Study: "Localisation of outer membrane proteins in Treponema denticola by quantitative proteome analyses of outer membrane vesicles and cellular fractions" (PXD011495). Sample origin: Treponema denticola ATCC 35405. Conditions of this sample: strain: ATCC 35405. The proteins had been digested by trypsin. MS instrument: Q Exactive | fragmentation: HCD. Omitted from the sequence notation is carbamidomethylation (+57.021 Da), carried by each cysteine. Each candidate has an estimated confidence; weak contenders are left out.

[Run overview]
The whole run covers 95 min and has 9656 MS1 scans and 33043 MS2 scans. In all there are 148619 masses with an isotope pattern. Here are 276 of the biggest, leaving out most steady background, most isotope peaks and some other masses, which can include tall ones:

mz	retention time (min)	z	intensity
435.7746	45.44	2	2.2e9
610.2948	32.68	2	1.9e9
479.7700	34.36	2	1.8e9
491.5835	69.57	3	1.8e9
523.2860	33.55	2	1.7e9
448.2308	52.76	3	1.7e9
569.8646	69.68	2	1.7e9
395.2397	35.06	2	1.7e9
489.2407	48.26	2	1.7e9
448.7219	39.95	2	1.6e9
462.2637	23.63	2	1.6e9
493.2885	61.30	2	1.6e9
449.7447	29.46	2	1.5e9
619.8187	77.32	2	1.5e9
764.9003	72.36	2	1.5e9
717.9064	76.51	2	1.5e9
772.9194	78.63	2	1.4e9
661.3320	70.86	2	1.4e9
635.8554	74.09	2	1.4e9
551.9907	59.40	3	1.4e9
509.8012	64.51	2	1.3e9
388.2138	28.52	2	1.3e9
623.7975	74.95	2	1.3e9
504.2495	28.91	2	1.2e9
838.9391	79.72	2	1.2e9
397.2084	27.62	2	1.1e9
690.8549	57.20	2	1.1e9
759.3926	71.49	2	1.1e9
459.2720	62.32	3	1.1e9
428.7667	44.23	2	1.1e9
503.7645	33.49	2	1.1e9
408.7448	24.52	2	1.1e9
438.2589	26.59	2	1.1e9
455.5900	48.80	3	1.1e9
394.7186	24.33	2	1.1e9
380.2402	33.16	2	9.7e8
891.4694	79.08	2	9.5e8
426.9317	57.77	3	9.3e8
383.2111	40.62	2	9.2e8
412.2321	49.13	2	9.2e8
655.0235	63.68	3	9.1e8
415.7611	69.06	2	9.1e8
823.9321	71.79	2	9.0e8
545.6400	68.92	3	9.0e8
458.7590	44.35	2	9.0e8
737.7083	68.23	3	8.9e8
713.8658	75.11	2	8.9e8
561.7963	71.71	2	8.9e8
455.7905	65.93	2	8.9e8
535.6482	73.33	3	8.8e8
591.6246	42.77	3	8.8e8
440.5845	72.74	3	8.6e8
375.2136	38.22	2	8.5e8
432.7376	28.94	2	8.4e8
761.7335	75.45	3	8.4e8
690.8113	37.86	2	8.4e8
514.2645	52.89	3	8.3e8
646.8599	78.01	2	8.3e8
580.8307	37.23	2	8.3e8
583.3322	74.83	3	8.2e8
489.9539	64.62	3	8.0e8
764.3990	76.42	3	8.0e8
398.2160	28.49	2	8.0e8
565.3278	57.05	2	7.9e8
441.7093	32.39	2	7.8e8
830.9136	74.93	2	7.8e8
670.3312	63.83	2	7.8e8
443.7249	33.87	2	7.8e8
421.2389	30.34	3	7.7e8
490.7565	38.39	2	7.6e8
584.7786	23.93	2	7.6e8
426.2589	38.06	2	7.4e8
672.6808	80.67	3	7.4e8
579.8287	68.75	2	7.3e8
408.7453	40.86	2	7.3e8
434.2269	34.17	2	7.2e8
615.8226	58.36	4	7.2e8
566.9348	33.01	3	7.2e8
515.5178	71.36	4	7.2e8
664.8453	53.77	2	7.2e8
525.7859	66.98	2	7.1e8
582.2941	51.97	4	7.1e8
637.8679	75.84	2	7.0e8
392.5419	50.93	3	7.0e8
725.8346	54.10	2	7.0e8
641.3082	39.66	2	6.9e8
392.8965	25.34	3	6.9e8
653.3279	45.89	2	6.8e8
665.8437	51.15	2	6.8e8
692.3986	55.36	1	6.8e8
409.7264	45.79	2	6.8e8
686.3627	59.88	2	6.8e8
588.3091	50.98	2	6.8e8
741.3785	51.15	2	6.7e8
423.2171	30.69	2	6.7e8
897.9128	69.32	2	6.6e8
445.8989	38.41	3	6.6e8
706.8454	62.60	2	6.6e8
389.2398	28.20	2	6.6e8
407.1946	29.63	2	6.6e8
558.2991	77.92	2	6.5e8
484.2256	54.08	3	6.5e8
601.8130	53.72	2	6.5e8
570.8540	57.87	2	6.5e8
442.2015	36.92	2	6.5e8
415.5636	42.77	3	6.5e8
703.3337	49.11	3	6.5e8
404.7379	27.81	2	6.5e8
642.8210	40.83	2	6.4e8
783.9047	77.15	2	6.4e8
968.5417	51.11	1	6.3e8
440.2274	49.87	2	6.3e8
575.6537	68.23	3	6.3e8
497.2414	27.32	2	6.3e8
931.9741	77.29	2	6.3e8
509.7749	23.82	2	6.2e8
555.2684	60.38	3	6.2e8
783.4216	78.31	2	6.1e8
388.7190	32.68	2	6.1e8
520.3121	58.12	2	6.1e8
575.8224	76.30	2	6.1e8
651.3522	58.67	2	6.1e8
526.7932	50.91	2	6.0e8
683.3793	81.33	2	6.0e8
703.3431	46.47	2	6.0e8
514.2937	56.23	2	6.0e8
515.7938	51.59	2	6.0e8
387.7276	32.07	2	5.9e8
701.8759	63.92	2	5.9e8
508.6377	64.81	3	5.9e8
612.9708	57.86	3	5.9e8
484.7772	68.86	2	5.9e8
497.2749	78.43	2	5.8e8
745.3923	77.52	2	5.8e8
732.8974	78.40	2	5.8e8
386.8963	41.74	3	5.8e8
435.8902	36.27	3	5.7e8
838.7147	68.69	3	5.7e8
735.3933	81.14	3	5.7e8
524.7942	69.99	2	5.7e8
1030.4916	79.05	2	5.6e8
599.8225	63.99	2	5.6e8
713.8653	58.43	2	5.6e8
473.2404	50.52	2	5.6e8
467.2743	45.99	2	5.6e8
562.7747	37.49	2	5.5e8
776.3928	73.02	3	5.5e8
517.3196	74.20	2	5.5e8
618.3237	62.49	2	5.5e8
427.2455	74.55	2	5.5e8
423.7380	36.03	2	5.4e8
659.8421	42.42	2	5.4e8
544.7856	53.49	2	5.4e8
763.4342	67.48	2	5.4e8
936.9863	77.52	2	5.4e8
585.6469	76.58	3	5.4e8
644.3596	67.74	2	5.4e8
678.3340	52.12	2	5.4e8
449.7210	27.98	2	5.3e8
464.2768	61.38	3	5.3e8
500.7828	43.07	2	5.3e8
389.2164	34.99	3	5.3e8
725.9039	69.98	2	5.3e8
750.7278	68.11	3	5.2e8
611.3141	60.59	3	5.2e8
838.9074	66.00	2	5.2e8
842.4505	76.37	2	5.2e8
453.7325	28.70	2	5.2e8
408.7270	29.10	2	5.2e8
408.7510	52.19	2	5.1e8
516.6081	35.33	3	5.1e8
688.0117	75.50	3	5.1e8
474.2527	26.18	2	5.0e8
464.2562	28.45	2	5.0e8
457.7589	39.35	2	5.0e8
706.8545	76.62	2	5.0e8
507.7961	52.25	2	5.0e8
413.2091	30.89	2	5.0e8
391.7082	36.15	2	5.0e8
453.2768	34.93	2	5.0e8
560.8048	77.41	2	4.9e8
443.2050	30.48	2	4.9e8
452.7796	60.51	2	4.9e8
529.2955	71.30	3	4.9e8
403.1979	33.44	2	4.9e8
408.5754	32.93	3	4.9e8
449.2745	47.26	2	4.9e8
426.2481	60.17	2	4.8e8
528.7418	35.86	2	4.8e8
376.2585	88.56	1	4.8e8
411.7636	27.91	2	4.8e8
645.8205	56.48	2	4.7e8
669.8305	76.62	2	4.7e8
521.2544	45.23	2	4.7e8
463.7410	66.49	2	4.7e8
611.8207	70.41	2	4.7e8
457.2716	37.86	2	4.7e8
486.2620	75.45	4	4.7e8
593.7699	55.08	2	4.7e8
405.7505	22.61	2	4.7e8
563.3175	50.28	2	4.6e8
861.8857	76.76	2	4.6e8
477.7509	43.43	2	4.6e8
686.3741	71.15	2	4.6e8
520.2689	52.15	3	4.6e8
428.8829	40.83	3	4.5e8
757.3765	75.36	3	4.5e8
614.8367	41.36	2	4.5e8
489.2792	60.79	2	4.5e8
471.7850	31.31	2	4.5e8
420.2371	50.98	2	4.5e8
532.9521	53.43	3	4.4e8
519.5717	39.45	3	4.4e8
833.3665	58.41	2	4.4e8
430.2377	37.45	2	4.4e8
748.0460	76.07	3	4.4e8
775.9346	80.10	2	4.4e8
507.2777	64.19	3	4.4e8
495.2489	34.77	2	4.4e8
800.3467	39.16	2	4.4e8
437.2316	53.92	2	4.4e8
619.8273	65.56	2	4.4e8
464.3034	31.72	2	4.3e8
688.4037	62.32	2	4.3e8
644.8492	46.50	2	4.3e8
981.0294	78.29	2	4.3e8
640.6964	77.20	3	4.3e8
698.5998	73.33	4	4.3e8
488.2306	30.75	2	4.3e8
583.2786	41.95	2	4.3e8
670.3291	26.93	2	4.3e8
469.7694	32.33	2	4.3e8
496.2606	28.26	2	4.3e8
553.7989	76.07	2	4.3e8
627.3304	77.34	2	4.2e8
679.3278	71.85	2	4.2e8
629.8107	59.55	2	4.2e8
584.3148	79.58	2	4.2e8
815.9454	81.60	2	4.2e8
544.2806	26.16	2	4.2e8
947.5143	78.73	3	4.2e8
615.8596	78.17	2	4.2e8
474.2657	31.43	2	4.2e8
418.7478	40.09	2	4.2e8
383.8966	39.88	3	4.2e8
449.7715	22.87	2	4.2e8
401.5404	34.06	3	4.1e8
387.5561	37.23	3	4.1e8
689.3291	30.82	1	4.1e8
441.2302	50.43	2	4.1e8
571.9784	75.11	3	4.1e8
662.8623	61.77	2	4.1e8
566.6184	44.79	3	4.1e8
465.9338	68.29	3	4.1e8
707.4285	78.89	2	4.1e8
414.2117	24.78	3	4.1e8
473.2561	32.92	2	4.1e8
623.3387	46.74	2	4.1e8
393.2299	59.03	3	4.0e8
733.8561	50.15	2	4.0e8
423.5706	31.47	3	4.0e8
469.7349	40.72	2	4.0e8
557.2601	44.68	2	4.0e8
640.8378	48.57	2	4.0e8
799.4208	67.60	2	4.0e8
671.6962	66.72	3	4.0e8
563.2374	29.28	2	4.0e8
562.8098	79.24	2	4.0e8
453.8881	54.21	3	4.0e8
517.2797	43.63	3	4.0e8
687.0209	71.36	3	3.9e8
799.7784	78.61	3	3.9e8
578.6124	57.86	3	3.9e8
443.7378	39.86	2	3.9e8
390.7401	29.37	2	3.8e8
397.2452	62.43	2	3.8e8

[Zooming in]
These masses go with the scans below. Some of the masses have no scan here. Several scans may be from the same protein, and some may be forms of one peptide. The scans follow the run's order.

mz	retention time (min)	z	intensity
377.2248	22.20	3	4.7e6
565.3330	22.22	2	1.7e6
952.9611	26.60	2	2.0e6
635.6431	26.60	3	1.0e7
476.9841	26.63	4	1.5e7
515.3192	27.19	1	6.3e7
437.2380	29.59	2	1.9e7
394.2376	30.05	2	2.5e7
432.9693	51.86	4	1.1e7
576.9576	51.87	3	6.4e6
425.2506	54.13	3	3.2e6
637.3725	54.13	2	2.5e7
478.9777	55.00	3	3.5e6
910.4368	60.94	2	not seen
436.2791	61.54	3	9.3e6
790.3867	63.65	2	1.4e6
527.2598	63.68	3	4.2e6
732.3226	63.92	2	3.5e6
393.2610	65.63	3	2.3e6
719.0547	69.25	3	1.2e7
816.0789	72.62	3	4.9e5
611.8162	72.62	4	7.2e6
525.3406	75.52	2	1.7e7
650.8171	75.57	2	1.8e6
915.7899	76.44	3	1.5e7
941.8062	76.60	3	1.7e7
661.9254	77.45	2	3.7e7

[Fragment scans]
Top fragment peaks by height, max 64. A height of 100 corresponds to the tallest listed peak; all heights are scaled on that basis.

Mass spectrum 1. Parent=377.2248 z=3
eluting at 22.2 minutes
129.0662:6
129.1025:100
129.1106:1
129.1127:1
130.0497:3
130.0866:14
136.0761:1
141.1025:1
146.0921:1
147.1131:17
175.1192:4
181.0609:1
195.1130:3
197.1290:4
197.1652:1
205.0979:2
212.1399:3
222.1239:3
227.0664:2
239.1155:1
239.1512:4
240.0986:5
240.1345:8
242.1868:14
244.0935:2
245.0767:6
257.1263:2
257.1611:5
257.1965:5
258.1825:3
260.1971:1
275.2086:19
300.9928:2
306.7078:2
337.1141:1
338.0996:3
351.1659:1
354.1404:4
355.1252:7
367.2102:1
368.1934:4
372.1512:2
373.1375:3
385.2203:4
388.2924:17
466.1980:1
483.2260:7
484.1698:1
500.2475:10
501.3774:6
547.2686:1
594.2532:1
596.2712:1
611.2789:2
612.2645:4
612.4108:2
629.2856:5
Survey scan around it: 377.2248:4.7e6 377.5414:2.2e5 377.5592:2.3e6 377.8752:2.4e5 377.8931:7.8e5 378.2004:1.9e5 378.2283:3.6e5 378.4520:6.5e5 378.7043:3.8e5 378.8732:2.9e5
Peak annotations:
147.1131,y1 +K
275.2086,y2 +K
388.2924,y3 +L
501.3774,y4 +I
257.1611,b2 +KQ
385.2203,b3 +Q
500.2475,b4 +D
629.2856,b5 +E
129.1025,y1-H2O
130.0866,y1-NH3
257.1965,y2-H2O
258.1825,y2-NH3
612.4108,y5-H2O
306.7078,y5-H2O 2+
239.1512,b2-H2O
240.1345,b2-NH3
367.2102,b3-H2O
368.1934,b3-NH3
483.2260,b4-NH3
611.2789,b5-H2O
612.2645,b5-NH3
355.1252,int(QDE-H2O)
372.1512,int(QQD)
373.1375,int(QDE)
Call: KQQDEILKK
P(correct): 99%
Next best: none in contention

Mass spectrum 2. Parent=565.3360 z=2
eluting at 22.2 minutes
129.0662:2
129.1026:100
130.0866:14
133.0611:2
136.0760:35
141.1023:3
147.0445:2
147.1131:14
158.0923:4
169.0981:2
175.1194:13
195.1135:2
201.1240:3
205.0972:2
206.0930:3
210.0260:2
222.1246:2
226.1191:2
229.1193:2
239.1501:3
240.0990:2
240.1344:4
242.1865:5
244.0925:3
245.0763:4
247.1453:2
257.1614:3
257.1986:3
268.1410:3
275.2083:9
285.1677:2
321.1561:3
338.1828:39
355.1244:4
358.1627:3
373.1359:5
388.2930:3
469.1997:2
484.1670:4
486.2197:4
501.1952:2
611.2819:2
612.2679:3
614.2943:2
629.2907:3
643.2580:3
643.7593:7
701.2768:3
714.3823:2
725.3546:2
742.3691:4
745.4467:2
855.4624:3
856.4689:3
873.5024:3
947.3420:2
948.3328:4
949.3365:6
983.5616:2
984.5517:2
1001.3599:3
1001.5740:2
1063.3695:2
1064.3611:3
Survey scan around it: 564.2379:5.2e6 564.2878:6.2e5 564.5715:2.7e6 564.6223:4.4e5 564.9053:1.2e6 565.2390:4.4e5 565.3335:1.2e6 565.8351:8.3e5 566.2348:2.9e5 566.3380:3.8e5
Same neutral mass as scan 1, at another charge and at about the same time. The peaks in common include scan 1's b2, b5, y1, y2 and y3.
Peak annotations:
147.1131,y1 +K
275.2083,y2 +K
388.2930,y3 +L
745.4467,y6 +DEI
873.5024,y7 +Q
1001.5740,y8 +Q
257.1614,b2 +KQ
629.2907,b5 +QDE
742.3691,b6 +I
855.4624,b7 +L
983.5616,b8 +K
129.1026,y1-H2O
130.0866,y1-NH3
257.1986,y2-H2O
239.1501,b2-H2O
240.1344,b2-NH3
611.2819,b5-H2O
612.2679,b5-NH3
725.3546,b6-NH3
714.3823,a6
355.1244,int(QDE-H2O)
358.1627,int(DEI)
373.1359,int(QDE)
486.2197,int(QDEI)
501.1952,int(QQDE)
Call: KQQDEILKK
P(correct): 99%
Next best: none in contention

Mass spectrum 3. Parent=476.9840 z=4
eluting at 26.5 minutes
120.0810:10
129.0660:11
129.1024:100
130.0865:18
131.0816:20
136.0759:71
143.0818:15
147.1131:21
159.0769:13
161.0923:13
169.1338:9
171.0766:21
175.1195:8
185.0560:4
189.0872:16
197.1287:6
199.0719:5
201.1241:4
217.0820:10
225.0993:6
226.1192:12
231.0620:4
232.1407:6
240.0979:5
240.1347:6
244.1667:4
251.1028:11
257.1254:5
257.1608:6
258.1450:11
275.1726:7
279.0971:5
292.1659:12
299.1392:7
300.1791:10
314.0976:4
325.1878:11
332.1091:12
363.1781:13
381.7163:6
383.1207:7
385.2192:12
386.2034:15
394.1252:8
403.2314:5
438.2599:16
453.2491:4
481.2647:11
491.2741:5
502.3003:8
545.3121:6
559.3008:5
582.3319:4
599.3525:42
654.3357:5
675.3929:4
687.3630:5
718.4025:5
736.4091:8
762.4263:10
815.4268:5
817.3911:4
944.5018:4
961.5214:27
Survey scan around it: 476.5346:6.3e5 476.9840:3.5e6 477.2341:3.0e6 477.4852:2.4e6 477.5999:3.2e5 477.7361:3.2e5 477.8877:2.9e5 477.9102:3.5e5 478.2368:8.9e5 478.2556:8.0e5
Peak annotations:
147.1131,y1 +K
275.1726,y2 +Q
403.2314,y3 +Q
502.3003,y4 +V
599.3525,y5 +P
300.1791,y5 2+
736.4091,y6 +H
961.5214,y8 +PQ
481.2647,y8 2+
545.3121,y9 2+ +K
159.0769,b2 +AS
129.1024,y1-H2O
130.0865,y1-NH3
257.1608,y2-H2O
258.1450,y2-NH3
385.2192,y3-H2O
386.2034,y3-NH3
582.3319,y5-NH3
944.5018,y8-NH3
131.0816,a2
314.0976,int(TDD-H2O)
325.1878,int(PVQ)
332.1091,int(TDD)
363.1781,int(PQH)
394.1252,int(DDY)
453.2491,int(PVQQ)
491.2741,int(KPQH)
559.3008,int(PQHPV)
687.3630,int(PQHPVQ)
136.0759,immonium Y
Call: ASTDDYYKPQHPVQQK
P(correct): 99%
Next best: none in contention

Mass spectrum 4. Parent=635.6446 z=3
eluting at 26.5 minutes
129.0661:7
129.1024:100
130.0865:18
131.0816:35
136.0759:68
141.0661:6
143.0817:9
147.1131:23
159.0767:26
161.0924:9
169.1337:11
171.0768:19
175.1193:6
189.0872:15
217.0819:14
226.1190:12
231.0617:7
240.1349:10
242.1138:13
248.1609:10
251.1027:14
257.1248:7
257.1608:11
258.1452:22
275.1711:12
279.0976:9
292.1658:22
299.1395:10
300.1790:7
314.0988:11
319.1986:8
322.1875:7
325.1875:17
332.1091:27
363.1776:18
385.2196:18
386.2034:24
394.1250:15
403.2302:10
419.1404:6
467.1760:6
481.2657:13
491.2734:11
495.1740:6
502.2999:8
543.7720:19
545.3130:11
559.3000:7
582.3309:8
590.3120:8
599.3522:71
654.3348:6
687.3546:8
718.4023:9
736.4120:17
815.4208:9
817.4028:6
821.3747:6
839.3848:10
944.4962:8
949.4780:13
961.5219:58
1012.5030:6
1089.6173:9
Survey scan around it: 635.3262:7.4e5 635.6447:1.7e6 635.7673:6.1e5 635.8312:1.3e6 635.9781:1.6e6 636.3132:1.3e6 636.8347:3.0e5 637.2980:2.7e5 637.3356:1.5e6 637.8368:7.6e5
The same neutral mass as scan 3, in a different charge state and at about the same time. Shared peaks include scan 3's y3, y4, y5, y5 2+, y6, y8, y8 2+ and y9 2+.
Peak annotations:
147.1131,y1 +K
275.1711,y2 +Q
403.2302,y3 +Q
502.2999,y4 +V
599.3522,y5 +P
300.1790,y5 2+
736.4120,y6 +H
961.5219,y8 +PQ
481.2657,y8 2+
1089.6173,y9 +K
545.3130,y9 2+
159.0767,b2 +AS
129.1024,y1-H2O
130.0865,y1-NH3
257.1608,y2-H2O
258.1452,y2-NH3
385.2196,y3-H2O
386.2034,y3-NH3
582.3309,y5-NH3
944.4962,y8-NH3
141.0661,b2-H2O
242.1138,b3-H2O
131.0816,a2
161.0924,int(ST-CO)
171.0768,int(ST-H2O)
189.0872,int(ST)
217.0819,int(TD)
226.1190,int(PQ)
231.0617,int(DD)
251.1027,int(DY-CO)
257.1248,int(QQ)
279.0976,int(DY)
292.1658,int(YK)
314.0988,int(TDD-H2O)
325.1875,int(PVQ)
332.1091,int(TDD)
363.1776,int(PQH)
394.1250,int(DDY)
419.1404,int(STDD)
491.2734,int(KPQH)
495.1740,int(TDDY)
559.3000,int(PQHPV)
687.3546,int(PQHPVQ)
136.0759,immonium Y
Call: ASTDDYYKPQHPVQQK
P(correct): 99%
Next best: none in contention

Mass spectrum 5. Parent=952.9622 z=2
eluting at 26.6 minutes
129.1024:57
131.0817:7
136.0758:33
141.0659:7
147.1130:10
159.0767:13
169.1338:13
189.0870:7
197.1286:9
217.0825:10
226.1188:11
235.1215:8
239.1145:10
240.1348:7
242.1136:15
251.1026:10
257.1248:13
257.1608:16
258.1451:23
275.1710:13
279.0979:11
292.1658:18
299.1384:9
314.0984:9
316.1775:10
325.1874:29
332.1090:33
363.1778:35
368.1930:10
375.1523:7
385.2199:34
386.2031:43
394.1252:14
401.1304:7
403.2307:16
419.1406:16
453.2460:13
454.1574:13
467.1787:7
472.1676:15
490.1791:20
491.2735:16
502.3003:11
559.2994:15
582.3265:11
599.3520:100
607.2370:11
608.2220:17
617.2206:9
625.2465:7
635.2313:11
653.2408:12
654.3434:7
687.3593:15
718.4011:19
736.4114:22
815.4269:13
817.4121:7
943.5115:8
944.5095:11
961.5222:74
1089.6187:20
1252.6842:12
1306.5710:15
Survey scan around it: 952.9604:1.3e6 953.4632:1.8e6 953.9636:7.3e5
Same neutral mass as scan 4, at another charge and at about the same time. Recurring here: scan 4's y1, y2, y3, y4, y5, y6, y8 and y9.
Peak annotations:
147.1130,y1 +K
275.1710,y2 +Q
403.2307,y3 +Q
502.3003,y4 +V
599.3520,y5 +P
736.4114,y6 +H
961.5222,y8 +PQ
1089.6187,y9 +K
1252.6842,y10 +Y
159.0767,b2 +AS
375.1523,b4 +TD
490.1791,b5 +D
653.2408,b6 +Y
1306.5710,b11
129.1024,y1-H2O
257.1608,y2-H2O
258.1451,y2-NH3
385.2199,y3-H2O
386.2031,y3-NH3
582.3265,y5-NH3
141.0659,b2-H2O
242.1136,b3-H2O
472.1676,b5-H2O
635.2313,b6-H2O
131.0817,a2
625.2465,a6
169.1338,int(PV-CO)
189.0870,int(ST)
197.1286,int(PV)
217.0825,int(TD)
226.1188,int(PQ)
235.1215,int(HP)
251.1026,int(DY-CO)
257.1248,int(QQ)
279.0979,int(DY)
292.1658,int(YK)
314.0984,int(TDD-H2O)
325.1874,int(PVQ)
332.1090,int(TDD)
363.1778,int(PQH)
394.1252,int(DDY)
419.1406,int(STDD)
453.2460,int(PVQQ)
491.2735,int(KPQH)
559.2994,int(PQHPV)
687.3593,int(PQHPVQ)
136.0758,immonium Y
Call: ASTDDYYKPQHPVQQK
P(correct): 99%
Next best: none in contention

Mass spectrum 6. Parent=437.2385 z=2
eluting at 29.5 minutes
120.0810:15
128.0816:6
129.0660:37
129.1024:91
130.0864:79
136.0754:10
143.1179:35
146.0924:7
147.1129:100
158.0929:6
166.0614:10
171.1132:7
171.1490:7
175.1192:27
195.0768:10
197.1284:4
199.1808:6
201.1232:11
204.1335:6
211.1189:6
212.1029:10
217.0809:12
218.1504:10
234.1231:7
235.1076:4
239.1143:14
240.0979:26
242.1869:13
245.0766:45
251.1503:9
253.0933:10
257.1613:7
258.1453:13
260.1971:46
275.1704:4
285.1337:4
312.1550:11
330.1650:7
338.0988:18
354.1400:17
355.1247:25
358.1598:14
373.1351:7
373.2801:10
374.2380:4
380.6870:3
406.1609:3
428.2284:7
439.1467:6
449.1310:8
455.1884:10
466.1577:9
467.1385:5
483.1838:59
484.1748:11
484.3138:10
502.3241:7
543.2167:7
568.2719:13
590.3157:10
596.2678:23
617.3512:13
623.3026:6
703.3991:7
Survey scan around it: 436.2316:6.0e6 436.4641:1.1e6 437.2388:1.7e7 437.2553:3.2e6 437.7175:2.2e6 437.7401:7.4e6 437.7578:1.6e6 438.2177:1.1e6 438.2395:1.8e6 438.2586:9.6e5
Peak annotations:
147.1129,y1 +K
260.1971,y2 +L
373.2801,y3 +I
502.3241,y4 +E
617.3512,y5 +D
129.1024,y1-H2O
130.0864,y1-NH3
242.1869,y2-H2O
484.3138,y4-H2O
239.1143,b2-H2O
240.0979,b2-NH3
354.1400,b3-H2O
355.1247,b3-NH3
483.1838,b4-H2O
596.2678,b5-H2O
428.2284,prec-H2O 2+
217.0809,int(DE-CO)
245.0766,int(DE)
358.1598,int(DEI)
373.1351,int(QDE)
Call: QQDEILK
P(correct): 95%
Next best: none in contention

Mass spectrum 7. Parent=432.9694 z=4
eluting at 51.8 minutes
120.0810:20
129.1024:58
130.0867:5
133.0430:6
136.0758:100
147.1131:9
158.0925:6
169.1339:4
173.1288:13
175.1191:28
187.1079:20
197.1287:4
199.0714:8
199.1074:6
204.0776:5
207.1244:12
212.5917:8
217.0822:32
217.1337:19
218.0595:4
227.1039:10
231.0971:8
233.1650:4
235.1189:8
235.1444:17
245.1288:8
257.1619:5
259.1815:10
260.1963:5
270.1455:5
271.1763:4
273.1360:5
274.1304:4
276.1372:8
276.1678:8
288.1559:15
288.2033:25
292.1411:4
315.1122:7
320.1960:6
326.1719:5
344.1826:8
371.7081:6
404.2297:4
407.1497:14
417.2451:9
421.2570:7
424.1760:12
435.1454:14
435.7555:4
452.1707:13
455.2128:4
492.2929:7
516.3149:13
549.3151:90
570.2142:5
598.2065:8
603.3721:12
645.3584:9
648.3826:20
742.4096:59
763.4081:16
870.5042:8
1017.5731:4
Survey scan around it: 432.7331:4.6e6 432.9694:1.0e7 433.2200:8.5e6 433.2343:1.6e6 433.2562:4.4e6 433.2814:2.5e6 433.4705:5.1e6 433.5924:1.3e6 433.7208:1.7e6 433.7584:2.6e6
Peak annotations:
175.1191,y1 +R
288.2033,y2 +L
417.2451,y3 +E
516.3149,y4 +V
645.3584,y5 +E
742.4096,y6 +P
371.7081,y6 2+
870.5042,y7 +K
435.7555,y7 2+
1017.5731,y8 +F
218.0595,b2 +CG
315.1122,b3 +P
452.1707,b4 +H
158.0925,y1-NH3
271.1763,y2-NH3
133.0430,a1
424.1760,a4
292.1411,int(GPH)
326.1719,int(PEV)
455.2128,int(PEVE)
120.0810,immonium F
136.0758,immonium Y
Call: CGPHYPFKPEVELR
P(correct): 99%
Next best: none in contention

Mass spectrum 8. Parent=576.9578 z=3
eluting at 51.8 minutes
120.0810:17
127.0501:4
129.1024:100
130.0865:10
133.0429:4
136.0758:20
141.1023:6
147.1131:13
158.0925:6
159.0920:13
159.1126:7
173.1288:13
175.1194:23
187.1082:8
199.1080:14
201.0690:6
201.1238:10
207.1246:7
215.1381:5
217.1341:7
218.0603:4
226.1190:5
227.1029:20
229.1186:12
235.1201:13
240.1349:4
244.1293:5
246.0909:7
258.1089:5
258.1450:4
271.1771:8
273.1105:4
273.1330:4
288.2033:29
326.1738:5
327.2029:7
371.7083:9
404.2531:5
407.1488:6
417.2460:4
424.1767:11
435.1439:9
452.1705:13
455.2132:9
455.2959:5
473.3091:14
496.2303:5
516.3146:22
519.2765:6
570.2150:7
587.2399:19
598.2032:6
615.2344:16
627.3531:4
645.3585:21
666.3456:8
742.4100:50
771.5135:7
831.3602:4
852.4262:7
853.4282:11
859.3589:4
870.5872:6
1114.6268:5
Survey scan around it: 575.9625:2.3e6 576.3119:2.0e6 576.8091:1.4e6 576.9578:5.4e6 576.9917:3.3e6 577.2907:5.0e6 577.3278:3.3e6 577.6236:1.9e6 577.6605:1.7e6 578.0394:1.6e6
Same neutral mass as scan 7, at another charge and at about the same time. The peaks in common include that scan's b4, y1, y2, y3, y4, y5, y6 and y6 2+.
Peak annotations:
175.1194,y1 +R
288.2033,y2 +L
417.2460,y3 +E
516.3146,y4 +V
645.3585,y5 +E
742.4100,y6 +P
371.7083,y6 2+
1114.6268,y9 +PFK
218.0603,b2 +CG
452.1705,b4 +PH
615.2344,b5 +Y
859.3589,b7 +PF
158.0925,y1-NH3
271.1771,y2-NH3
627.3531,y5-H2O
133.0429,a1
424.1767,a4
587.2399,a5
831.3602,a7
326.1738,int(PEV)
455.2132,int(PEVE)
120.0810,immonium F
136.0758,immonium Y
Call: CGPHYPFKPEVELR
P(correct): 99%
Next best: none in contention
Probable co-eluting peptide: VSIWFDKEK (2+), giving y1 147.1131, b2 187.1082, y3 404.2531, y4 519.2765, y5 666.3456, y6 852.4262

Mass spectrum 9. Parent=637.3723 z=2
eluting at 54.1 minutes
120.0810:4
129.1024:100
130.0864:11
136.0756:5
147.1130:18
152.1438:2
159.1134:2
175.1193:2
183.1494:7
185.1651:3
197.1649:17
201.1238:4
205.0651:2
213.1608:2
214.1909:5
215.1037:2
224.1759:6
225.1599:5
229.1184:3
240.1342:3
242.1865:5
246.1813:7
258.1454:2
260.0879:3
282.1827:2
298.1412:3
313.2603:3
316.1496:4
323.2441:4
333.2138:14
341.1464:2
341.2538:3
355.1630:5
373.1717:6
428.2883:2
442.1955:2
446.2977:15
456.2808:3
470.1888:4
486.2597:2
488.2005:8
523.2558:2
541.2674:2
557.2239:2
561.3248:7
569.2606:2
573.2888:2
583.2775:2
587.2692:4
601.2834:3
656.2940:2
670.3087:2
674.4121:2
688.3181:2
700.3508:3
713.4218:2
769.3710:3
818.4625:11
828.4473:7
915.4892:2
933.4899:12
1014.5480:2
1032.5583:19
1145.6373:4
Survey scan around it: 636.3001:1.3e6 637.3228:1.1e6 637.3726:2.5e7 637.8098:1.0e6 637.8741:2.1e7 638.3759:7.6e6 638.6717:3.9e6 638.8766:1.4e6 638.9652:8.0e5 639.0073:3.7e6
Peak annotations:
147.1130,y1 +K
246.1813,y2 +V
333.2138,y3 +S
446.2977,y4 +L
561.3248,y5 +D
674.4121,y6 +L
818.4625,y8 +GS
933.4899,y9 +D
1032.5583,y10 +V
1145.6373,y11 +I
242.1865,b2 +KI
341.2538,b3 +V
456.2808,b4 +D
713.4218,b7 +GSL
828.4473,b8 +D
129.1024,y1-H2O
130.0864,y1-NH3
428.2883,y4-H2O
1014.5480,y10-H2O
224.1759,b2-H2O
225.1599,b2-NH3
323.2441,b3-H2O
214.1909,a2
313.2603,a3
185.1651,int(IV-CO)
201.1238,int(SL)
213.1608,int(IV)
215.1037,int(VD)
229.1184,int(LD)
240.1342,int(GSL-H2O)
258.1454,int(GSL)
260.0879,int(DGS)
298.1412,int(SLD-H2O)
316.1496,int(SLD)
373.1717,int(DGSL)
Call: KIVDGSLDLSVK
P(correct): 99%
Next best: none in contention

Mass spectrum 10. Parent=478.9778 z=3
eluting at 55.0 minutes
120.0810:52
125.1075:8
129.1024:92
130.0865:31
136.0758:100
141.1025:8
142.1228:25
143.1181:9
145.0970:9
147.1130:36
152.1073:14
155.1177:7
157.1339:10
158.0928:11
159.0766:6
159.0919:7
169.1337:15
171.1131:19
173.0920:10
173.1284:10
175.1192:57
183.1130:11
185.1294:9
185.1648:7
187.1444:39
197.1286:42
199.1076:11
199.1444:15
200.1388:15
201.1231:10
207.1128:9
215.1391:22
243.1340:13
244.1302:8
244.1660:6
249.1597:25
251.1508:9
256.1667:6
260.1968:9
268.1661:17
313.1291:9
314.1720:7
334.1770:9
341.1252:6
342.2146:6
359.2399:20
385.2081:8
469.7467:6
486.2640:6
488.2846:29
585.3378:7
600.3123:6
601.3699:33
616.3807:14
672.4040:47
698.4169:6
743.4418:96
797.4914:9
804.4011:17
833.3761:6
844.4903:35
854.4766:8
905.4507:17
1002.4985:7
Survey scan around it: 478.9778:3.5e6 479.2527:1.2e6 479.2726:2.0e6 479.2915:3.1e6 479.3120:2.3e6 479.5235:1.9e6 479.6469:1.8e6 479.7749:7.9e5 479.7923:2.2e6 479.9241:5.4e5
Peak annotations:
147.1130,y1 +K
486.2640,b4
585.3378,b5 +V
698.4169,b6 +L
797.4914,b7 +V
129.1024,y1-H2O
130.0865,y1-NH3
Call: TRDIVLVHLLKK
P(correct): 60%
Next best: none in contention

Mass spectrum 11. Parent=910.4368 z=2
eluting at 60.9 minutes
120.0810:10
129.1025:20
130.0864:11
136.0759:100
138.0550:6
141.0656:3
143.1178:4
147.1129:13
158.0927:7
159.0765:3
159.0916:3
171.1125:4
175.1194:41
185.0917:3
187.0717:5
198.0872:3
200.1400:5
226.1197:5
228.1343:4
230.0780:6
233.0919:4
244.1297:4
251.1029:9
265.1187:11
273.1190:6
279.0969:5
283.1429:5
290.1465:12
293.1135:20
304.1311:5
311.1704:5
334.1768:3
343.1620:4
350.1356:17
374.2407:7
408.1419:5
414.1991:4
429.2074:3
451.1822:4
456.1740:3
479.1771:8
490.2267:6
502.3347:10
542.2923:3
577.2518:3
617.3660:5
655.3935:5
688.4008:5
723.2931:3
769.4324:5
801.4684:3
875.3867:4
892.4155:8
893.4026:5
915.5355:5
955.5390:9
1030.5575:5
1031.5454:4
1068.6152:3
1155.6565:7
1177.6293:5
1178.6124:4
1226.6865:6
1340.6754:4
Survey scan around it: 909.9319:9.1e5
Peak annotations:
147.1129,y1 +K
374.2407,y3 +NI
502.3347,y4 +K
617.3660,y5 +D
688.4008,y6 +A
915.5355,y8 +NL
1030.5575,y9 +D
1177.6293,y10 +F
1340.6754,y11 +Y
187.0717,b2 +AD
350.1356,b3 +Y
479.1771,b4 +E
129.1025,y1-H2O
130.0864,y1-NH3
159.0765,a2
451.1822,a4
200.1400,int(NL-CO)
228.1343,int(NL)
230.0780,int(DN)
244.1297,int(DK)
251.1029,int(DY-CO)
265.1187,int(YE-CO)
279.0969,int(DY)
293.1135,int(YE)
343.1620,int(DNL)
408.1419,int(DYE)
414.1991,int(DNLA)
429.2074,int(ADKN)
456.1740,int(YEY)
120.0810,immonium F
136.0759,immonium Y
Call: ADYEYFDNLADKNIK selected as M+1
P(correct): 99%
Next best: none in contention

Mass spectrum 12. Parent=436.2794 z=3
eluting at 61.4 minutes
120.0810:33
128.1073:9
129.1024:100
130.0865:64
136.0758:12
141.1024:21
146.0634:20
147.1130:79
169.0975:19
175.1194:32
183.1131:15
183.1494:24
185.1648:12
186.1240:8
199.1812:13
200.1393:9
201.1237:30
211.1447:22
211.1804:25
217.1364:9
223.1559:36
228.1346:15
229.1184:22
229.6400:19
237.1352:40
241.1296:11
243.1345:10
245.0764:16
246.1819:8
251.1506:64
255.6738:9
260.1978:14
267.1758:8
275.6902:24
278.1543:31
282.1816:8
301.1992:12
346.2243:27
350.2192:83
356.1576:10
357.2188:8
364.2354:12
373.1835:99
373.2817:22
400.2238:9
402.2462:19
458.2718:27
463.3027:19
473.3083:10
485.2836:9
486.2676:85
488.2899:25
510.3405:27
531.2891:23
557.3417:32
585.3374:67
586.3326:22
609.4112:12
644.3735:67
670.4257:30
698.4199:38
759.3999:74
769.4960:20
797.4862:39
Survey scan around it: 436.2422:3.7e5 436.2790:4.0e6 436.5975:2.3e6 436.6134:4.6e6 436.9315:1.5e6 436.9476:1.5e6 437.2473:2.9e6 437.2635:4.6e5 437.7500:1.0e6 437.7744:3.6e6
Peak annotations:
147.1130,y1 +K
260.1978,y2 +L
373.2817,y3 +L
510.3405,y4 +H
255.6738,y4 2+
609.4112,y5 +V
373.1835,b3 +TRD
486.2676,b4 +I
585.3374,b5 +V
698.4199,b6 +L
797.4862,b7 +V
129.1024,y1-H2O
130.0865,y1-NH3
241.1296,b2-NH3
356.1576,b3-NH3
458.2718,a4
557.3417,a5
670.4257,a6
769.4960,a7
350.2192,int(LVH)
364.2354,int(HLL)
463.3027,int(LVHL)
Call: TRDIVLVHLLK
P(correct): 99%
Next best: none in contention

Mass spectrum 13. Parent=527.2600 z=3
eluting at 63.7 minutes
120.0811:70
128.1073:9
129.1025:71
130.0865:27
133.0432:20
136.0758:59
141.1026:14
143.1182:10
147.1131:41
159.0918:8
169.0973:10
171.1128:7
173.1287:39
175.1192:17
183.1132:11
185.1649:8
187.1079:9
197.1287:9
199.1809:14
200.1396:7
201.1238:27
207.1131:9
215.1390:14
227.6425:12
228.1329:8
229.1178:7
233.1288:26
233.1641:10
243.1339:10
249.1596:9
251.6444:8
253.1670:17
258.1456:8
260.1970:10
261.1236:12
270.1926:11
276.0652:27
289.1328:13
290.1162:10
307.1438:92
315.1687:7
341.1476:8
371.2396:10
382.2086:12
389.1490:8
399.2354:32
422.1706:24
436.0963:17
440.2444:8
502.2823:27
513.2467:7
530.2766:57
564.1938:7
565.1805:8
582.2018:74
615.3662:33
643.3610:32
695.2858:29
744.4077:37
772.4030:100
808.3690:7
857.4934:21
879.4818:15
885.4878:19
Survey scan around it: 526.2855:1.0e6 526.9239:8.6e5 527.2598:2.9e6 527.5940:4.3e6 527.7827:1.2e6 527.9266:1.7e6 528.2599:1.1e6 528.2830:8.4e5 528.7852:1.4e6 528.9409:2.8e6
Peak annotations:
147.1131,y1 +K
307.1438,y2 +C
422.1706,y3 +D
582.2018,y4 +C
695.2858,y5 +I
808.3690,y6 +L
270.1926,b2 +IR
399.2354,b3 +E
530.2766,b4 +M
643.3610,b5 +I
772.4030,b6 +E
885.4878,b7 +L
129.1025,y1-H2O
130.0865,y1-NH3
289.1328,y2-H2O
290.1162,y2-NH3
564.1938,y4-H2O
565.1805,y4-NH3
253.1670,b2-NH3
382.2086,b3-NH3
513.2467,b4-NH3
371.2396,a3
502.2823,a4
615.3662,a5
744.4077,a6
857.4934,a7
215.1390,int(IE-CO)
243.1339,int(IE)
276.0652,int(CD)
389.1490,int(ICD)
436.0963,int(CDC)
133.0432,immonium C(cam)
Call: IREMIELICDCK
P(correct): 99%
Next best: none in contention

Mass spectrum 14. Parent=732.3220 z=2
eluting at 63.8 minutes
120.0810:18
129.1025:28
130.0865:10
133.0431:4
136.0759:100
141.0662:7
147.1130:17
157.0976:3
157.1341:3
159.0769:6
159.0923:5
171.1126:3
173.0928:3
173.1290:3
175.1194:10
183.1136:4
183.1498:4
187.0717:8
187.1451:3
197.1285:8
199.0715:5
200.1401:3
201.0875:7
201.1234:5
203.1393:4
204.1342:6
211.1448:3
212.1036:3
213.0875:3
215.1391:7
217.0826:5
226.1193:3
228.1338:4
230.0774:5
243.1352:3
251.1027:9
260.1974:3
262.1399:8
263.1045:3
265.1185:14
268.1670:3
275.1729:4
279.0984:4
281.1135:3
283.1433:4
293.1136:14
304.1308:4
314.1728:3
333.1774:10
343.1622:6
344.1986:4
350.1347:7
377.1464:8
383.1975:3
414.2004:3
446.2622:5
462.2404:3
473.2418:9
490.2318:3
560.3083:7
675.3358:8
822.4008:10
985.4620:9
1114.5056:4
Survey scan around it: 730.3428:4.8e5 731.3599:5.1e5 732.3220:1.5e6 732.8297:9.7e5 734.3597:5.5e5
Peak annotations:
147.1130,y1 +K
262.1399,y2 +D
333.1774,y3 +A
446.2622,y4 +L
560.3083,y5 +N
675.3358,y6 +D
822.4008,y7 +F
985.4620,y8 +Y
1114.5056,y9 +E
187.0717,b2 +AD
350.1347,b3 +Y
129.1025,y1-H2O
130.0865,y1-NH3
159.0769,a2
200.1401,int(NL-CO)
228.1338,int(NL)
230.0774,int(DN)
251.1027,int(DY-CO)
263.1045,int(FD)
265.1185,int(YE-CO)
279.0984,int(DY)
293.1136,int(YE)
343.1622,int(DNL)
377.1464,int(FDN)
414.2004,int(DNLA)
490.2318,int(FDNL)
120.0810,immonium F
136.0759,immonium Y
Call: ADYEYFDNLADK
P(correct): 99%
Next best: none in contention

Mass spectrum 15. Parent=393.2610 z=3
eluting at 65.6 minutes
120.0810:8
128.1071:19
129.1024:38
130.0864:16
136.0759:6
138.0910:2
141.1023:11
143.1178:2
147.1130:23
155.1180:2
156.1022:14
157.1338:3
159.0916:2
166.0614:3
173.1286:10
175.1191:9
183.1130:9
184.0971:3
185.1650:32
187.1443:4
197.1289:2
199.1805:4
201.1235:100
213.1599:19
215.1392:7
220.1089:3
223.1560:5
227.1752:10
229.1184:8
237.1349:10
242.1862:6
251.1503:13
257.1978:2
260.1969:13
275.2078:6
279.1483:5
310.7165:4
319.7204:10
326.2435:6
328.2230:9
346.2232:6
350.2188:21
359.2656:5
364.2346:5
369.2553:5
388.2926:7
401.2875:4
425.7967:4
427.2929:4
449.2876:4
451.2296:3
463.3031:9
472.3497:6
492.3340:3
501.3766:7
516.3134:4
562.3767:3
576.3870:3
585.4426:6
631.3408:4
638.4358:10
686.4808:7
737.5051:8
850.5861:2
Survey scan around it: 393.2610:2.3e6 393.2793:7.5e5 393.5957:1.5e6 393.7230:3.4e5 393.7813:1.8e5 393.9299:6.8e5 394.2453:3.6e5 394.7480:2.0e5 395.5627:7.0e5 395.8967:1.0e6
Peak annotations:
147.1130,y1 +K
275.2078,y2 +K
388.2926,y3 +L
501.3766,y4 +L
638.4358,y5 +H
319.7204,y5 2+
737.5051,y6 +V
369.2553,y6 2+
850.5861,y7 +L
425.7967,y7 2+
229.1184,b2 +DI
129.1024,y1-H2O
130.0864,y1-NH3
257.1978,y2-H2O
201.1235,a2
326.2435,int(IVL)
350.2188,int(LVH)
364.2346,int(HLL)
449.2876,int(VLVH)
463.3031,int(LVHL)
Call: DIVLVHLLKK
P(correct): 99%
Next best: none in contention

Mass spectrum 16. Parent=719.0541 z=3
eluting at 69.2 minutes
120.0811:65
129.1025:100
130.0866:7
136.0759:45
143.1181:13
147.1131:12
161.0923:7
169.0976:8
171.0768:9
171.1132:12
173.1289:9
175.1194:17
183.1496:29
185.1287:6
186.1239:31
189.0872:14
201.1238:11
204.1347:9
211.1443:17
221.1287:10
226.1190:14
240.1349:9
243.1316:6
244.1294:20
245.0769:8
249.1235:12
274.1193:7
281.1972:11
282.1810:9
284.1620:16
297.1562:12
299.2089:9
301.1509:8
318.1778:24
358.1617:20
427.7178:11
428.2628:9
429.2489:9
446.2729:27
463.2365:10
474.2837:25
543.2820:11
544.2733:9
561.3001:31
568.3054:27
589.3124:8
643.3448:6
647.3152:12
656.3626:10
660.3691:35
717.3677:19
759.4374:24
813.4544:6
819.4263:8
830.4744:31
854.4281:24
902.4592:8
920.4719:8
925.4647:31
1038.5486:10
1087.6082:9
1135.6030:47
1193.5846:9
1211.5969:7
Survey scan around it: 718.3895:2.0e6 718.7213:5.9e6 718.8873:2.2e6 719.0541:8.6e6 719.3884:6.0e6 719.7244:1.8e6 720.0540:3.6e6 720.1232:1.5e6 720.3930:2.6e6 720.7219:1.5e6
Peak annotations:
147.1131,y1 +K
204.1347,y2 +G
318.1778,y3 +N
446.2729,y4 +K
561.3001,y5 +D
660.3691,y6 +V
759.4374,y7 +V
830.4744,y8 +A
1087.6082,y11 +GSI
186.1239,b2 +GK
299.2089,b3 +I
543.2820,b5 +ED
656.3626,b6 +L
819.4263,b7 +Y
920.4719,b8 +T
1211.5969,b11 +FGS
129.1025,y1-H2O
130.0866,y1-NH3
301.1509,y3-NH3
428.2628,y4-H2O
429.2489,y4-NH3
544.2733,y5-NH3
643.3448,y6-NH3
813.4544,y8-NH3
169.0976,b2-NH3
281.1972,b3-H2O
282.1810,b3-NH3
902.4592,b8-H2O
1193.5846,b11-H2O
143.1181,int(AV-CO)
171.1132,int(AV)
173.1289,int(SI-CO)
185.1287,int(IA)
201.1238,int(SI)
221.1287,int(TF-CO)
244.1294,int(DK)
245.0769,int(ED)
249.1235,int(TF)
358.1617,int(IED)
120.0811,immonium F
136.0759,immonium Y
Call: GKIEDLYTFGSIAVVDKNGK selected as M+1
P(correct): 99%
Next best: none in contention

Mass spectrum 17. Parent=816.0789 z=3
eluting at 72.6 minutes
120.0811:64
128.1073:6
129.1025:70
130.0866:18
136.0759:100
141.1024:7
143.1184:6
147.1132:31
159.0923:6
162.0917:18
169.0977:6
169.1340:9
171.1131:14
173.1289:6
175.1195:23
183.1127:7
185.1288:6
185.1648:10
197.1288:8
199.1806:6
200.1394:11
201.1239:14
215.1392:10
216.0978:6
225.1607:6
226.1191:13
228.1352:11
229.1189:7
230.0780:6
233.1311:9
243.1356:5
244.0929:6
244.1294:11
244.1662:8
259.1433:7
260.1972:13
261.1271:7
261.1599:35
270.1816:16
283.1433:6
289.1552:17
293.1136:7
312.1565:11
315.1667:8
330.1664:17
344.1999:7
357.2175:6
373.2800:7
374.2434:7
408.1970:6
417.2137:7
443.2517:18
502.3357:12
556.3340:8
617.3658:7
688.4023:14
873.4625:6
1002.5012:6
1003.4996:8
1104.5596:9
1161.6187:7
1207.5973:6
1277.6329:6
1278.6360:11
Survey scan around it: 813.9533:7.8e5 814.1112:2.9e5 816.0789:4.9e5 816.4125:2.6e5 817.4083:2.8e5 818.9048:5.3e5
Peak annotations:
147.1132,y1 +K
260.1972,y2 +I
374.2434,y3 +N
502.3357,y4 +K
617.3658,y5 +D
688.4023,y6 +A
171.1131,b2 +LG
270.1816,b3 +V
1104.5596,b10
129.1025,y1-H2O
130.0866,y1-NH3
357.2175,y3-NH3
143.1184,a2
315.1667,int(DKA)
120.0811,immonium F
136.0759,immonium Y
Call: LGVIDKADYEYFDN(+0.98)LADKNIK selected as M+1
P(correct): 85%
Next best: none in contention

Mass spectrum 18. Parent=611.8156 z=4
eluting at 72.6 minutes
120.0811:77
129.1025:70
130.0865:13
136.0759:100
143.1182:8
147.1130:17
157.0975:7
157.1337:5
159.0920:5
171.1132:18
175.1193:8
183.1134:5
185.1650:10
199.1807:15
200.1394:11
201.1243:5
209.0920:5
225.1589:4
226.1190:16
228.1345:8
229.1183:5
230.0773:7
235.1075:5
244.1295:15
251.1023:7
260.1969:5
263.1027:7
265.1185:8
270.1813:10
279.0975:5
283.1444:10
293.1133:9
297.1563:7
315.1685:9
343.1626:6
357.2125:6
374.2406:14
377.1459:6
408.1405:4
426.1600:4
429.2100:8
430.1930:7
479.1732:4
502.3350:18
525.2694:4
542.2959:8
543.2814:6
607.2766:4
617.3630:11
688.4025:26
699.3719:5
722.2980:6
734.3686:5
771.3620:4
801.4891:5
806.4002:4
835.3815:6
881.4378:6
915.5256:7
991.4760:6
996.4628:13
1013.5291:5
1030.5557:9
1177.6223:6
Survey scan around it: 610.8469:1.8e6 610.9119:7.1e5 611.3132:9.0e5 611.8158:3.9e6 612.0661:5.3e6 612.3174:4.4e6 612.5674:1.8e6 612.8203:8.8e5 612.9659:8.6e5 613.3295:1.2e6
Peak annotations:
147.1130,y1 +K
260.1969,y2 +I
374.2406,y3 +N
502.3350,y4 +K
617.3630,y5 +D
688.4025,y6 +A
801.4891,y7 +L
915.5256,y8 +N
1030.5557,y9 +D
1177.6223,y10 +F
171.1132,b2 +LG
270.1813,b3 +V
129.1025,y1-H2O
130.0865,y1-NH3
357.2125,y3-NH3
1013.5291,y9-NH3
143.1182,a2
157.0975,int(GV)
200.1394,int(KA)
201.1243,int(ID-CO)
228.1345,int(NL)
229.1183,int(ID)
230.0773,int(DN)
235.1075,int(FD-CO)
244.1295,int(DK)
251.1023,int(DY-CO)
263.1027,int(FD)
265.1185,int(YE-CO)
279.0975,int(DY)
293.1133,int(YE)
315.1685,int(DKA)
343.1626,int(DNL)
377.1459,int(FDN)
408.1405,int(DYE)
429.2100,int(ADKN)
430.1930,int(DKAD)
120.0811,immonium F
136.0759,immonium Y
Call: LGVIDKADYEYFDNLADKNIK
P(correct): 99%
Next best: none in contention

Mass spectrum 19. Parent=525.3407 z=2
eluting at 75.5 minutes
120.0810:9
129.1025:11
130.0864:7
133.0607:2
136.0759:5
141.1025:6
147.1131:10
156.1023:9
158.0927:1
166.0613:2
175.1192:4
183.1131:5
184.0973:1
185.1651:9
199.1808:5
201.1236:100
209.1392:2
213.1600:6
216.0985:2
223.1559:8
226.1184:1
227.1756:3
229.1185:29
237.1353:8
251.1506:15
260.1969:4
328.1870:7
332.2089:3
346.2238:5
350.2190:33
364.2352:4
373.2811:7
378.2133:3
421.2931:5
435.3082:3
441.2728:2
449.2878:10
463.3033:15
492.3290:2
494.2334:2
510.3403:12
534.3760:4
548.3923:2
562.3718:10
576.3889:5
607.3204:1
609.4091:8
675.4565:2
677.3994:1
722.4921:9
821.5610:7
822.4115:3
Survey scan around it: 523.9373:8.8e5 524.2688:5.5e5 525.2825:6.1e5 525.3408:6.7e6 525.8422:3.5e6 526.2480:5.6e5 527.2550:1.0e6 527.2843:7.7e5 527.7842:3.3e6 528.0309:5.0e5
Against scan 15, the neutral mass is about 128.09 Da lighter. Shared peaks include scan 15's b2 and y1. Moved by the same mass: scan 15's y3 to 260.1969 (y2 here), y4 to 373.2811 (y3 here), y5 to 510.3403 (y4 here), y6 to 609.4091 (y5 here), y7 to 722.4921 (y6 here).
Peak annotations:
147.1131,y1 +K
260.1969,y2 +L
373.2811,y3 +L
510.3403,y4 +H
609.4091,y5 +V
722.4921,y6 +L
821.5610,y7 +V
229.1185,b2 +DI
328.1870,b3 +V
441.2728,b4 +L
677.3994,b6 +VH
129.1025,y1-H2O
130.0864,y1-NH3
492.3290,y4-H2O
201.1236,a2
185.1651,int(IV-CO)
199.1808,int(LL-CO)
209.1392,int(VH-CO)
213.1600,int(IV)
223.1559,int(HL-CO)
227.1756,int(LL)
237.1353,int(VH)
251.1506,int(HL)
350.2190,int(LVH)
364.2352,int(HLL)
449.2878,int(VLVH)
463.3033,int(LVHL)
Call: DIVLVHLLK
P(correct): 99%
Next best: none in contention

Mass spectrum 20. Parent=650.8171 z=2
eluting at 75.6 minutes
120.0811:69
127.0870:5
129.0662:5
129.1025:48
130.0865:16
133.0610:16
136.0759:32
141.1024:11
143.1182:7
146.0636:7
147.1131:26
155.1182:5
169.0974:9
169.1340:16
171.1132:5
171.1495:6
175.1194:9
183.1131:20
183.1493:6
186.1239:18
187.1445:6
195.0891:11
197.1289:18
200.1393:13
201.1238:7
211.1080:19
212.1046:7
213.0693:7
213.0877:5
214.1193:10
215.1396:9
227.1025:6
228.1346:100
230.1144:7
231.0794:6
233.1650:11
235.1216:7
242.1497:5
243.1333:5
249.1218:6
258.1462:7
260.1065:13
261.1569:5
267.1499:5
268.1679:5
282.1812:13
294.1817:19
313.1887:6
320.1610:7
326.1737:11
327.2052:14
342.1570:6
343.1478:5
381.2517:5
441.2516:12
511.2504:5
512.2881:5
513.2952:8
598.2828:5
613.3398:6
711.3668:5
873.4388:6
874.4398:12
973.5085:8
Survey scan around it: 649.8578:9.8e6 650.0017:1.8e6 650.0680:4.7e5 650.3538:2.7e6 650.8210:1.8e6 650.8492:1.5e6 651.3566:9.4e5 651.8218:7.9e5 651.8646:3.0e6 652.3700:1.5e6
Peak annotations: none made
Call: not identified

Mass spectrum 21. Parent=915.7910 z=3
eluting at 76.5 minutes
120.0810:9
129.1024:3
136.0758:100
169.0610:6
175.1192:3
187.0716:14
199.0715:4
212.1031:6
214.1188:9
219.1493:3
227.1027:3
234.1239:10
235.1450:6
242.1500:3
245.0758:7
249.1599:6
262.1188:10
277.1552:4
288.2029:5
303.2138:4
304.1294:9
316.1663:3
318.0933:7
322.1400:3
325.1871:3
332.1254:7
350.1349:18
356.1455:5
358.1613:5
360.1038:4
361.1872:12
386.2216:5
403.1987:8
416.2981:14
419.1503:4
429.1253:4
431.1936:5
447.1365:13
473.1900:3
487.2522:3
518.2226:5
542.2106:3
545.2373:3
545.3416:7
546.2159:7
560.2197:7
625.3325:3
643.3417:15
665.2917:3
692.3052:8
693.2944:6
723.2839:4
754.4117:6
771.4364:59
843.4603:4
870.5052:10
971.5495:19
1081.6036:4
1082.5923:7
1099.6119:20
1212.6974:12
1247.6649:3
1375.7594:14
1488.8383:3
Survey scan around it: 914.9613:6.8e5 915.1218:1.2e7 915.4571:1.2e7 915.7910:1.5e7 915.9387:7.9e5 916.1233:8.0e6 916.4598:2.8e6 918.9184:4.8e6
Peak annotations:
303.2138,y2 +RK
416.2981,y3 +I
545.3416,y4 +E
771.4364,y6 +PE
386.2216,y6 2+
870.5052,y7 +V
971.5495,y8 +T
1099.6119,y9 +Q
1212.6974,y10 +I
1375.7594,y11 +Y
1488.8383,y12 +I
187.0716,b2 +EG
350.1349,b3 +Y
129.1024,y1-H2O
754.4117,y6-NH3
1081.6036,y9-H2O
1082.5923,y9-NH3
169.0610,b2-H2O
332.1254,b3-H2O
431.1936,b4-H2O
545.2373,b5-H2O
546.2159,b5-NH3
692.3052,b6-H2O
693.2944,b6-NH3
322.1400,a3
214.1188,int(VN)
227.1027,int(PE)
234.1239,int(NF-CO)
242.1500,int(IQ)
245.0758,int(DE)
249.1599,int(IY-CO)
262.1188,int(NF)
277.1552,int(IY)
318.0933,int(SDD)
356.1455,int(PEE)
358.1613,int(DEI)
360.1038,int(DDE)
361.1872,int(VNF)
447.1365,int(SDDE)
473.1900,int(DDEI)
625.3325,int(PEEIR)
120.0810,immonium F
136.0758,immonium Y
Call: EGYVNFVSDDEIYIQTVPEEIRK selected as M+2
P(correct): 99%
Next best: none in contention

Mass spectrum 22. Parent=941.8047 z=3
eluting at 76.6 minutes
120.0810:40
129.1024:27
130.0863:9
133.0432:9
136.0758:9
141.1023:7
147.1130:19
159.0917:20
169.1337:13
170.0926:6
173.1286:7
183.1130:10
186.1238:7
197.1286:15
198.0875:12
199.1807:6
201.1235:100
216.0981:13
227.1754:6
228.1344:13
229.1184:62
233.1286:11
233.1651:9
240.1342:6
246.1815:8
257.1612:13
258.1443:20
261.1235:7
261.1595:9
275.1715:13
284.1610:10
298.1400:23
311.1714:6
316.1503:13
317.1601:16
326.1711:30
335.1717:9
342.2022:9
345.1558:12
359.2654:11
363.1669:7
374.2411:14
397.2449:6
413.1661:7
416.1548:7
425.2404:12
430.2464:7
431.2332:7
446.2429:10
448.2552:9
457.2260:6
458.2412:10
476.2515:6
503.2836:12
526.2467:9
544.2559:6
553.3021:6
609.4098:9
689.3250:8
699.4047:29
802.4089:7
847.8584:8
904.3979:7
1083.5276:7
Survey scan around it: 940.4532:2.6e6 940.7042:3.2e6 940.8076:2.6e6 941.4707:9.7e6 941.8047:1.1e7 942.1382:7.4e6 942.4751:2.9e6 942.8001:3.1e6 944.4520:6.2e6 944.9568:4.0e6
Peak annotations:
147.1130,y1 +K
246.1815,y2 +V
359.2654,y3 +L
609.4098,y5 +HL
1083.5276,y19 2+
229.1184,b2 +DI
342.2022,b3 +I
457.2260,b4 +D
544.2559,b5 +S
129.1024,y1-H2O
130.0863,y1-NH3
526.2467,b5-H2O
201.1235,a2
298.1400,int(IDS-H2O)
316.1503,int(IDS)
133.0432,immonium C(cam)
136.0758,immonium Y
Call: DIIDSITACSEYTSGTDRIDHLLVK selected as M+1
P(correct): 90%
Next best: none in contention

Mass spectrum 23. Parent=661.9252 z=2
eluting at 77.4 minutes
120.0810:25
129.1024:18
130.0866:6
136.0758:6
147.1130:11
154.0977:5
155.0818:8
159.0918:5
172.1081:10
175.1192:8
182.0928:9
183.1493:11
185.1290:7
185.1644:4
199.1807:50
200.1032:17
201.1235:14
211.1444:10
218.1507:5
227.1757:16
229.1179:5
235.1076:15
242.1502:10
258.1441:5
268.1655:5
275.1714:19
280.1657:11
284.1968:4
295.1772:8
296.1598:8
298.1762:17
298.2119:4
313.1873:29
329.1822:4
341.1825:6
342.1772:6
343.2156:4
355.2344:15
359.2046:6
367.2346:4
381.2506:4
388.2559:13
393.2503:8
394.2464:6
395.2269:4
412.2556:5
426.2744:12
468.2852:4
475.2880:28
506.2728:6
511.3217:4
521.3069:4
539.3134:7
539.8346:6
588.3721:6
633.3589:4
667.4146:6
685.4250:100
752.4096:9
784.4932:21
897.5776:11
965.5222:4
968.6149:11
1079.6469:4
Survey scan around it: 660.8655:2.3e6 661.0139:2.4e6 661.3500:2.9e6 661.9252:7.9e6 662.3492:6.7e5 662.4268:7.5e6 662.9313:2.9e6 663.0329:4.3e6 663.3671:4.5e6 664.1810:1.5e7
Peak annotations:
147.1130,y1 +K
218.1507,y2 +A
275.1714,y3 +G
388.2559,y4 +L
475.2880,y5 +S
588.3721,y6 +L
685.4250,y7 +P
343.2156,y7 2+
784.4932,y8 +V
897.5776,y9 +L
968.6149,y10 +A
227.1757,b2 +LI
355.2344,b3 +Q
426.2744,b4 +A
129.1024,y1-H2O
130.0866,y1-NH3
201.1235,y2-NH3
258.1441,y3-NH3
667.4146,y7-H2O
1079.6469,y11-NH3
539.8346,y11-H2O 2+
199.1807,a2
172.1081,int(QA-CO)
183.1493,int(PL-CO)
185.1290,int(AL)
200.1032,int(QA)
211.1444,int(PL)
242.1502,int(IQ)
280.1657,int(PLS-H2O)
284.1968,int(ALV)
298.1762,int(PLS)
313.1873,int(IQA)
329.1822,int(SLGA)
381.2506,int(ALVP)
412.2556,int(QALV)
468.2852,int(PLSLG)
Call: LIQALVPLSLGAK
P(correct): 99%
Next best: none in contention

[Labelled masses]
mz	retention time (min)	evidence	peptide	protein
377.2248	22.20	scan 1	KQQDEILKK	Lipoprotein, putative (Q73P48)
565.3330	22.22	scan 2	KQQDEILKK	Lipoprotein, putative (Q73P48)
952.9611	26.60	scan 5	ASTDDYYKPQHPVQQK	Asparaginase (Q73R93)
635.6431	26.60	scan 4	ASTDDYYKPQHPVQQK	Asparaginase (Q73R93)
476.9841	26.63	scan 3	ASTDDYYKPQHPVQQK	Asparaginase (Q73R93)
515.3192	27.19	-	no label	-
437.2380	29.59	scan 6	QQDEILK	Lipoprotein, putative (Q73P48)
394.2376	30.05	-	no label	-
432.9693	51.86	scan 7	CGPHYPFKPEVELR	Asparaginase (Q73R93)
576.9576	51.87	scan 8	CGPHYPFKPEVELR	Asparaginase (Q73R93)
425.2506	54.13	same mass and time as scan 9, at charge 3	KIVDGSLDLSVK	Lipoprotein, putative (Q73P48)
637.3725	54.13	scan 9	KIVDGSLDLSVK	Lipoprotein, putative (Q73P48)
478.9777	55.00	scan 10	TRDIVLVHLLKK (uncertain)	Asparaginase (Q73R93), if the peptide is right
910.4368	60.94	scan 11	ADYEYFDNLADKNIK selected as M+1	Asparaginase (Q73R93)
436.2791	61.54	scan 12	TRDIVLVHLLK	Asparaginase (Q73R93)
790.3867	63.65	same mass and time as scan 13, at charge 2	IREMIELICDCK	Asparaginase (Q73R93)
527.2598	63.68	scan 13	IREMIELICDCK	Asparaginase (Q73R93)
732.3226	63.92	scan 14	ADYEYFDNLADK	Asparaginase (Q73R93)
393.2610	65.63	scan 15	DIVLVHLLKK	Asparaginase (Q73R93)
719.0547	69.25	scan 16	GKIEDLYTFGSIAVVDKNGK selected as M+1	Asparaginase (Q73R93)
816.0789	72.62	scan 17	LGVIDKADYEYFDN(+0.98)LADKNIK selected as M+1	Asparaginase (Q73R93)
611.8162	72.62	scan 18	LGVIDKADYEYFDNLADKNIK	Asparaginase (Q73R93)
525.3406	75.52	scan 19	DIVLVHLLK	Asparaginase (Q73R93)
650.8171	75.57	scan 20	no label	-
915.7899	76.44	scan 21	EGYVNFVSDDEIYIQTVPEEIRK selected as M+2	Lipoprotein, putative (Q73P48)
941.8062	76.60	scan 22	DIIDSITACSEYTSGTDRIDHLLVK selected as M+1	Asparaginase (Q73R93)
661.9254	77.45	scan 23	LIQALVPLSLGAK	Asparaginase (Q73R93)

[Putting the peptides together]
- Scans 1, 2, 6, 9 and 21: 4 peptides of Lipoprotein, putative (TDE_0951, Q73P48). These scans cover residues 307-348 of its 348 residues.
- Scans 3, 4, 5, 7, 8, 11, 12, 13, 14, 15, 16, 17, 18, 19, 22 and 23: 12 peptides of Asparaginase (TDE_0198, Q73R93). These scans cover residues 10-29, 49-61, 104-117, 148-175, 221-245 and 283-315 of its 329 residues. Scan 10 may belong here too.